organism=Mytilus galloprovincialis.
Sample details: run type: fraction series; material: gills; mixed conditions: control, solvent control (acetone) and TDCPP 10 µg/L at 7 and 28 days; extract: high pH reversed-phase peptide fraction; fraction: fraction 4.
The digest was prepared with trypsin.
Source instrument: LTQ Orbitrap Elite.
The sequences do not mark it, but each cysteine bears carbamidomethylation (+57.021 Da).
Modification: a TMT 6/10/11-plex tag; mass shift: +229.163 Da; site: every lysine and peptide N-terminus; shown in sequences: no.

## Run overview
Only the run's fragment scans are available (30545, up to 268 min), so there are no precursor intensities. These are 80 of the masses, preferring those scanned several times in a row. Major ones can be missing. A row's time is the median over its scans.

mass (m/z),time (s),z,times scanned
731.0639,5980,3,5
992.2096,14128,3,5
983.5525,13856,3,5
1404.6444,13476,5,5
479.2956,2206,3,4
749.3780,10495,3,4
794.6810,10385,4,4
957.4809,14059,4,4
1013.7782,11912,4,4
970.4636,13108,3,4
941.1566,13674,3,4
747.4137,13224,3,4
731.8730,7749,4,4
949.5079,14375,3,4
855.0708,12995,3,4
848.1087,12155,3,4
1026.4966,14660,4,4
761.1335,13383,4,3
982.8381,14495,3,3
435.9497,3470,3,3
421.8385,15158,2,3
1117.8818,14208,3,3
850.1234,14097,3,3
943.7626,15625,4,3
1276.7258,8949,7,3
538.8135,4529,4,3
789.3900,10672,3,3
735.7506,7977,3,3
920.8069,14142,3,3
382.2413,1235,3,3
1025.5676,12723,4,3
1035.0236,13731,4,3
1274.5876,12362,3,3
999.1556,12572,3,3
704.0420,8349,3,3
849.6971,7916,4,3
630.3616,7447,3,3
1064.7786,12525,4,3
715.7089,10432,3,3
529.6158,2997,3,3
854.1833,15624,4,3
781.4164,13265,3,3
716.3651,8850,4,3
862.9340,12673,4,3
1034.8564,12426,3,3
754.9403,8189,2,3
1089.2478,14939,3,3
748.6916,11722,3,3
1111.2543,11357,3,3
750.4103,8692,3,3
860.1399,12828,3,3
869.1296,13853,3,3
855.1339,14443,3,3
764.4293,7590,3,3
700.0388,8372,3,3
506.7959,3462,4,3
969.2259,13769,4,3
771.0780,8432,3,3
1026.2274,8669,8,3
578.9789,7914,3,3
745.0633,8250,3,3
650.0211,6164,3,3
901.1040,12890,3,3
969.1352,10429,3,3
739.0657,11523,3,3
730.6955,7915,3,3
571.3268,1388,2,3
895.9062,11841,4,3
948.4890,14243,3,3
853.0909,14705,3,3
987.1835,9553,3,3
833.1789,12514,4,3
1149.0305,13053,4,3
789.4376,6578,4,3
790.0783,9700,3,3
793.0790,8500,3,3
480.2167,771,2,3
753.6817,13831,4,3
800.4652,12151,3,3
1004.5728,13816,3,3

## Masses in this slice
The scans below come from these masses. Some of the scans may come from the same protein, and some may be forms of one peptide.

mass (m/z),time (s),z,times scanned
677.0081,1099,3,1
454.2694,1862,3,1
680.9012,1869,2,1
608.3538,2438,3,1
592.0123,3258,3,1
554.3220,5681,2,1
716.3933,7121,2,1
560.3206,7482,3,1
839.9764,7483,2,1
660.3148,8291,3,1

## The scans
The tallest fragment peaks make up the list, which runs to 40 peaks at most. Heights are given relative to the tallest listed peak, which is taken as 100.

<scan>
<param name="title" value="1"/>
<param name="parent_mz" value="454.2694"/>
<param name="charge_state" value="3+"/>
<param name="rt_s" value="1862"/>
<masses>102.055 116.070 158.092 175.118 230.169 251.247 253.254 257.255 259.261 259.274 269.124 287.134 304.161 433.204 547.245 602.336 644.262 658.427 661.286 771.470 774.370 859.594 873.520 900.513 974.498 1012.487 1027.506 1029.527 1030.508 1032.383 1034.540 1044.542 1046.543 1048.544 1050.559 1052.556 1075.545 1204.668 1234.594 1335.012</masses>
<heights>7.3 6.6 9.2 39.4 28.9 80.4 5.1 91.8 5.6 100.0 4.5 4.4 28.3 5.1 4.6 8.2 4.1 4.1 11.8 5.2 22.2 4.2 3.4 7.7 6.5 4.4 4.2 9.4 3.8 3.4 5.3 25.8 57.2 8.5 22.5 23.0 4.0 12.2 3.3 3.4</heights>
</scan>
Call: KLNNEER (high, 99%)
Source protein: 14-3-3 protein epsilon (MGAL_10B065428, A0A8B6HIS2)
Fragment assignments: 102.055 [E immonium] | 158.092 [y1-NH3+] | 175.118 [y1+] | 230.169 [cleaved tag] | 287.134 [y2-NH3+] | 304.161 [y2+] | 433.204 [y3+] | 547.245 [y4+] | 644.262 [y5-NH3+] | 661.286 [y5+] | 774.370 [y6+]

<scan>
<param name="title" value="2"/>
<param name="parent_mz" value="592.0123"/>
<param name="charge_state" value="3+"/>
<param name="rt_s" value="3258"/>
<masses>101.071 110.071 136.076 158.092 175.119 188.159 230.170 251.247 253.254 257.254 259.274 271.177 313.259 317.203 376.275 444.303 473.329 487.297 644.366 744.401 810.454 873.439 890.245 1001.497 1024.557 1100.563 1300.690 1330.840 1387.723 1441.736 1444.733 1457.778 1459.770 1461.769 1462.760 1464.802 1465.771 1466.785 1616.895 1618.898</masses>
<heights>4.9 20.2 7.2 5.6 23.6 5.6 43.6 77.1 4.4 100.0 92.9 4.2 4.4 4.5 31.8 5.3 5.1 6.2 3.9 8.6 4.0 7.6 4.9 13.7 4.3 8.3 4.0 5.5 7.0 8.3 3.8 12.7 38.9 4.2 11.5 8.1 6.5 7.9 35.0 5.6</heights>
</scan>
Call: SKVQEQEQAIR (fairly high, 90%)
Source protein: TNF receptor-associated factor 2 (MGAL_10B080022, A0A8B6E7Q3)
Fragment assignments: 101.071 [Q immonium] | 158.092 [y1-NH3+] | 175.119 [y1+] | 230.170 [cleaved tag] | 271.177 [y2-NH3+] | 317.203 [b1+] | 487.297 [y4+] | 644.366 [b7++] | 744.401 [y6+] | 873.439 [y7+] | 1001.497 [y8+] | 1100.563 [y9+]

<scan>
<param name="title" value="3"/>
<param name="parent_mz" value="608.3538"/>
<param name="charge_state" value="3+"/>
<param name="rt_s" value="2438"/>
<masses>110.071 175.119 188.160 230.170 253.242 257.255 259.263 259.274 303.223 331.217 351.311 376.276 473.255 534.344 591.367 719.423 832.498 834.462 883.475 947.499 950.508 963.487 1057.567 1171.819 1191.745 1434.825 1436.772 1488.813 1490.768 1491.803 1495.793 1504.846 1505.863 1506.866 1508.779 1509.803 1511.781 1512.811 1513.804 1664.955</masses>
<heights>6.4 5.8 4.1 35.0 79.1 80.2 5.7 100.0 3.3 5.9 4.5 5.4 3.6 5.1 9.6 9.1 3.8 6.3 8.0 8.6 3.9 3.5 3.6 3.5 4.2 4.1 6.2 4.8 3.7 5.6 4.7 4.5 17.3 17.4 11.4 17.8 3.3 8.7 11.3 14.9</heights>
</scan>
Call: TATKEDQGSAK (fairly high, 90%)
Source protein: Peroxin-19 (MGAL_10B053591, A0A8B6D3K4)
Fragment assignments: 230.170 [cleaved tag] | 303.223 [a1+] | 331.217 [b1+] | 376.276 [y1+] | 534.344 [y3+] | 591.367 [y4+] | 719.423 [y5+] | 963.487 [y7+]

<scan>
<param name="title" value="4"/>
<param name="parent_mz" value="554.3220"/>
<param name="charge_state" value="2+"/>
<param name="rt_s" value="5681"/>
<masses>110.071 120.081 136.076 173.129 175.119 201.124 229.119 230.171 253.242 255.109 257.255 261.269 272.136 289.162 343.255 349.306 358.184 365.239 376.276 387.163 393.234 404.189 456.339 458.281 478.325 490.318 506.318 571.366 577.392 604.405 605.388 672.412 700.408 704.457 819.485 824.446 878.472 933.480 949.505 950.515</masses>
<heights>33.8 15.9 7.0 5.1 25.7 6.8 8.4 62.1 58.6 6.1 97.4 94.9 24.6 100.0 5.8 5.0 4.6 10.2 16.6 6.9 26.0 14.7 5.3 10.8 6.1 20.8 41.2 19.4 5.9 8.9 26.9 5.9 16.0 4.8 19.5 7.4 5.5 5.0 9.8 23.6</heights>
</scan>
Call: YLVVN[Deamidated]NR (high, 99%)
Source protein: Uncharacterized protein (MGAL_10B068679, A0A8B6CG35)
Fragment assignments: 136.076 [Y immonium] | 175.119 [y1+] | 230.171 [cleaved tag] | 272.136 [y2-NH3+] | 289.162 [y2+] | 365.239 [a1+] | 387.163 [y3-NH3+] | 393.234 [b1+] | 404.189 [y3+] | 478.325 [a2+] | 506.318 [b2+] | 577.392 [a3+] | 605.388 [b3+] | 704.457 [b4+] | 819.485 [b5+]

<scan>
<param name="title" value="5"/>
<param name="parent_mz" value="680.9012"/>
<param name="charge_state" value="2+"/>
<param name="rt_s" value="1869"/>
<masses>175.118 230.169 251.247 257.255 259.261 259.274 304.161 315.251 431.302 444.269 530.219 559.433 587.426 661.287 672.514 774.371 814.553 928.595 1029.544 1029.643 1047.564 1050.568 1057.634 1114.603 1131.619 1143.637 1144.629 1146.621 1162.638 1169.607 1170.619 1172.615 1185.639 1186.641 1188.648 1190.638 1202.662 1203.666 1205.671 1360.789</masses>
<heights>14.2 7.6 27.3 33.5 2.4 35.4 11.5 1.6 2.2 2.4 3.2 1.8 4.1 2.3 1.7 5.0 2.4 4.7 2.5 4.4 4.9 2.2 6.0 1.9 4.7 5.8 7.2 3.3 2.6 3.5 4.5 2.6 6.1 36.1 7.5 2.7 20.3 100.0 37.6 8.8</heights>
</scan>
The same neutral mass as scan 1, in a different charge state and at about the same time. The peaks in common include that scan's y1+, y2+, y5+ and y6+.
Call: KLNNEER (fairly high, 90%)
Source protein: 14-3-3 protein epsilon (MGAL_10B065428, A0A8B6HIS2)
Fragment assignments: 175.118 [y1+] | 230.169 [cleaved tag] | 304.161 [y2+] | 530.219 [y4-NH3+] | 559.433 [a1+] | 587.426 [b1+] | 661.287 [y5+] | 672.514 [a2+] | 774.371 [y6+] | 814.553 [b3+] | 928.595 [b4+] | 1029.643 [a5+] | 1057.634 [b5+] | 1360.789 [precursor+]

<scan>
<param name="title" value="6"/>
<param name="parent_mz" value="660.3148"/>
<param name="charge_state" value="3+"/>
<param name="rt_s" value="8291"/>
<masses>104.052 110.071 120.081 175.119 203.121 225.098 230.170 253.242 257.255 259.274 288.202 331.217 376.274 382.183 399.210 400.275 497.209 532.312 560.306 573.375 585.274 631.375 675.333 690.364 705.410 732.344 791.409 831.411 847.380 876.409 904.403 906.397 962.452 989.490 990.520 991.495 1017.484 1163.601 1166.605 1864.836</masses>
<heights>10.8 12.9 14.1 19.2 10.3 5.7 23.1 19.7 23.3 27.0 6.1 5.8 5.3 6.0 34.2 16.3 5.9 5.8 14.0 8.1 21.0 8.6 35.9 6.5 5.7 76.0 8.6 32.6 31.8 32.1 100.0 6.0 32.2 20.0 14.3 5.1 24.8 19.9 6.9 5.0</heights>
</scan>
Call: GLCDGN[Deamidated]GIMVFADHSR (fairly high, 95%)
Source protein: MORN repeat-containing protein 4 (MGAL_10B035086, A0A8B6GRF6)
Fragment assignments: 104.052 [M immonium] | 110.071 [H immonium] | 120.081 [F immonium] | 175.119 [y1+] | 225.098 [internal HS] | 230.170 [cleaved tag] | 382.183 [y3-NH3+] | 399.210 [y3+] | 400.275 [b2+] | 497.209 [y4-NH3+] | 532.312 [a3+] | 560.306 [b3+] | 585.274 [y5+] | 675.333 [b4+] | 831.411 [y7+] | 847.380 [b6+] | 876.409 [a7+] | 904.403 [b7+] | 962.452 [y8+] | 989.490 [a8+] | 1017.484 [b8+]

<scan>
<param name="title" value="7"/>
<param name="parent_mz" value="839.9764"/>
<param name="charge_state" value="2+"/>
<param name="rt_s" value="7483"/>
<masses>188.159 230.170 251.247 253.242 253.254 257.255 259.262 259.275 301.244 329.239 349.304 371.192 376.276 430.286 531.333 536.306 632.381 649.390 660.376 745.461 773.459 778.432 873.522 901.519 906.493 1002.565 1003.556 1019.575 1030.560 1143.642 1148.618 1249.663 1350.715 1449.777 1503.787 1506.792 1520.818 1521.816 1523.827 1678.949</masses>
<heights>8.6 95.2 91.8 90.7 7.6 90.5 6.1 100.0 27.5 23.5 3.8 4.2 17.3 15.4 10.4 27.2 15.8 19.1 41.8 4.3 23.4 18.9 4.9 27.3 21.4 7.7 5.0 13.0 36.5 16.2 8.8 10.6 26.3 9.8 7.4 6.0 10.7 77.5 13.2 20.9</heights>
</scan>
Call: VTTELQEICK (high, 99%)
Source protein: 14-3-3 protein epsilon (MGAL_10B065428, A0A8B6HIS2)
Fragment assignments: 230.170 [cleaved tag] | 301.244 [a1+] | 329.239 [b1+] | 371.192 [internal ELQ] | 376.276 [y1+] | 430.286 [b2+] | 531.333 [b3+] | 536.306 [y2+] | 632.381 [a4+] | 649.390 [y3+] | 660.376 [b4+] | 745.461 [a5+] | 773.459 [b5+] | 778.432 [y4+] | 873.522 [a6+] | 901.519 [b6+] | 906.493 [y5+] | 1002.565 [a7+] | 1019.575 [y6+] | 1030.560 [b7+] | 1143.642 [b8+] | 1148.618 [y7+] | 1249.663 [y8+] | 1350.715 [y9+] | 1678.949 [precursor+]

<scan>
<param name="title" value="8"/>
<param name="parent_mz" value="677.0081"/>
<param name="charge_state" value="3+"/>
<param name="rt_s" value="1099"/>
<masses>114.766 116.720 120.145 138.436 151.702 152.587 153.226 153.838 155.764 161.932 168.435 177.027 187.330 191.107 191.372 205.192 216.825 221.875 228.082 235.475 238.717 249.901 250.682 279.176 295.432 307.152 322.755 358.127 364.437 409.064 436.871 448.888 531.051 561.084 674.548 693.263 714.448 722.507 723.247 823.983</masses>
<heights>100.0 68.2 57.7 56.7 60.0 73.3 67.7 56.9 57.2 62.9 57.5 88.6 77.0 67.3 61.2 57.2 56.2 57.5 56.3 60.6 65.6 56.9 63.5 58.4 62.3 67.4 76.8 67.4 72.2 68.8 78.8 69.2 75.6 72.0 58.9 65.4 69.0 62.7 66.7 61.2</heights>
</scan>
Call: none found

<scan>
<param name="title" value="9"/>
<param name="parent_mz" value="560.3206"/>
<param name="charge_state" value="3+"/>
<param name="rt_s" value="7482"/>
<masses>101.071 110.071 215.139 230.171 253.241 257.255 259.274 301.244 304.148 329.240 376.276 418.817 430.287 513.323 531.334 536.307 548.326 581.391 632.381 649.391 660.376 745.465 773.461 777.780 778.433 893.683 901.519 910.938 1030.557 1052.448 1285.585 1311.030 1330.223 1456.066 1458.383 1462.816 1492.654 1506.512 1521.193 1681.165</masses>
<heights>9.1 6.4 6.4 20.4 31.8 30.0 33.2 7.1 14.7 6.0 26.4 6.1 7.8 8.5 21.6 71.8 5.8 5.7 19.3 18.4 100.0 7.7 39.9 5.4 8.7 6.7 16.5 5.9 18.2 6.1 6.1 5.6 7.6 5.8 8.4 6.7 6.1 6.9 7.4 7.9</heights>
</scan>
The same neutral mass as scan 7, at another charge and at about the same time. Shared peaks include scan 7's b4+, b5+, b6+, b7+, y1+, y2+, y3+ and y4+.
Call: VTTELQEICK (high, 99%)
Source protein: 14-3-3 protein epsilon (MGAL_10B065428, A0A8B6HIS2)
Fragment assignments: 101.071 [Q immonium] | 230.171 [cleaved tag] | 301.244 [a1+] | 329.240 [b1+] | 376.276 [y1+] | 430.287 [b2+] | 513.323 [b3-H2O+] | 531.334 [b3+] | 536.307 [y2+] | 632.381 [a4+] | 649.391 [y3+] | 660.376 [b4+] | 745.465 [a5+] | 773.461 [b5+] | 778.433 [y4+] | 901.519 [b6+] | 1030.557 [b7+]

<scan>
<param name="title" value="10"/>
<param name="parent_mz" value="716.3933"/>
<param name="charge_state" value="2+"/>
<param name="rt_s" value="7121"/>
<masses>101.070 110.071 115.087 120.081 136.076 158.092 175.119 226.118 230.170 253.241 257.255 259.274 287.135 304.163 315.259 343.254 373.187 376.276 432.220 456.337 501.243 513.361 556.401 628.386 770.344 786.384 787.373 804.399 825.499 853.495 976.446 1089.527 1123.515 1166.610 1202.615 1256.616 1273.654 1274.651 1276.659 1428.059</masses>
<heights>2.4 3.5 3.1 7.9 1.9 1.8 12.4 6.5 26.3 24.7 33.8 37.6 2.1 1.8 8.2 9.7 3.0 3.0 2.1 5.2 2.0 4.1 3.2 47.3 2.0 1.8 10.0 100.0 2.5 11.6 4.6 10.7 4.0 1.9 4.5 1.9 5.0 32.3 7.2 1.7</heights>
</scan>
Call: LLGDPQFQER (high, 99%)
Source protein: Uncharacterized protein (MGAL_10B041226, A0A8B6HMV5)
Fragment assignments: 101.070 [Q immonium] | 120.081 [F immonium] | 158.092 [y1-NH3+] | 175.119 [y1+] | 226.118 [internal PQ] | 230.170 [cleaved tag] | 287.135 [y2-NH3+] | 304.163 [y2+] | 315.259 [a1+] | 343.254 [b1+] | 373.187 [internal PQF] | 432.220 [y3+] | 456.337 [b2+] | 501.243 [internal PQFQ] | 513.361 [b3+] | 628.386 [b4+] | 786.384 [y6-H2O+] | 787.373 [y6-NH3+] | 804.399 [y6+] | 825.499 [a6+] | 853.495 [b6+] | 976.446 [y8+] | 1089.527 [y9+]

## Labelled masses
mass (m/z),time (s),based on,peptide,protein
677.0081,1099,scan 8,not assigned,-
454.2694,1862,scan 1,KLNNEER,14-3-3 protein epsilon (A0A8B6HIS2)
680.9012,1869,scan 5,KLNNEER,14-3-3 protein epsilon (A0A8B6HIS2)
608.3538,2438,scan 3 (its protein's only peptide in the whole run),TATKEDQGSAK,Peroxin-19 (A0A8B6D3K4) (rests on one peptide)
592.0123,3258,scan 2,SKVQEQEQAIR,TNF receptor-associated factor 2 (A0A8B6E7Q3)
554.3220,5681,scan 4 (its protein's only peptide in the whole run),YLVVN[Deamidated]NR,Uncharacterized protein (A0A8B6CG35) (rests on one peptide)
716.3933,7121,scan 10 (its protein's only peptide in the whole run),LLGDPQFQER,Uncharacterized protein (A0A8B6HMV5) (rests on one peptide)
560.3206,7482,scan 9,VTTELQEICK,14-3-3 protein epsilon (A0A8B6HIS2)
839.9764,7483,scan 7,VTTELQEICK,14-3-3 protein epsilon (A0A8B6HIS2)
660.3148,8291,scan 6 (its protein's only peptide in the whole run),GLCDGN[Deamidated]GIMVFADHSR,MORN repeat-containing protein 4 (A0A8B6GRF6) (rests on one peptide)

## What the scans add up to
- Scans 1, 5, 7 and 9: 2 peptides of 14-3-3 protein epsilon (MGAL_10B065428, A0A8B6HIS2). These scans cover residues 42-48 and 93-102 of its 260 residues.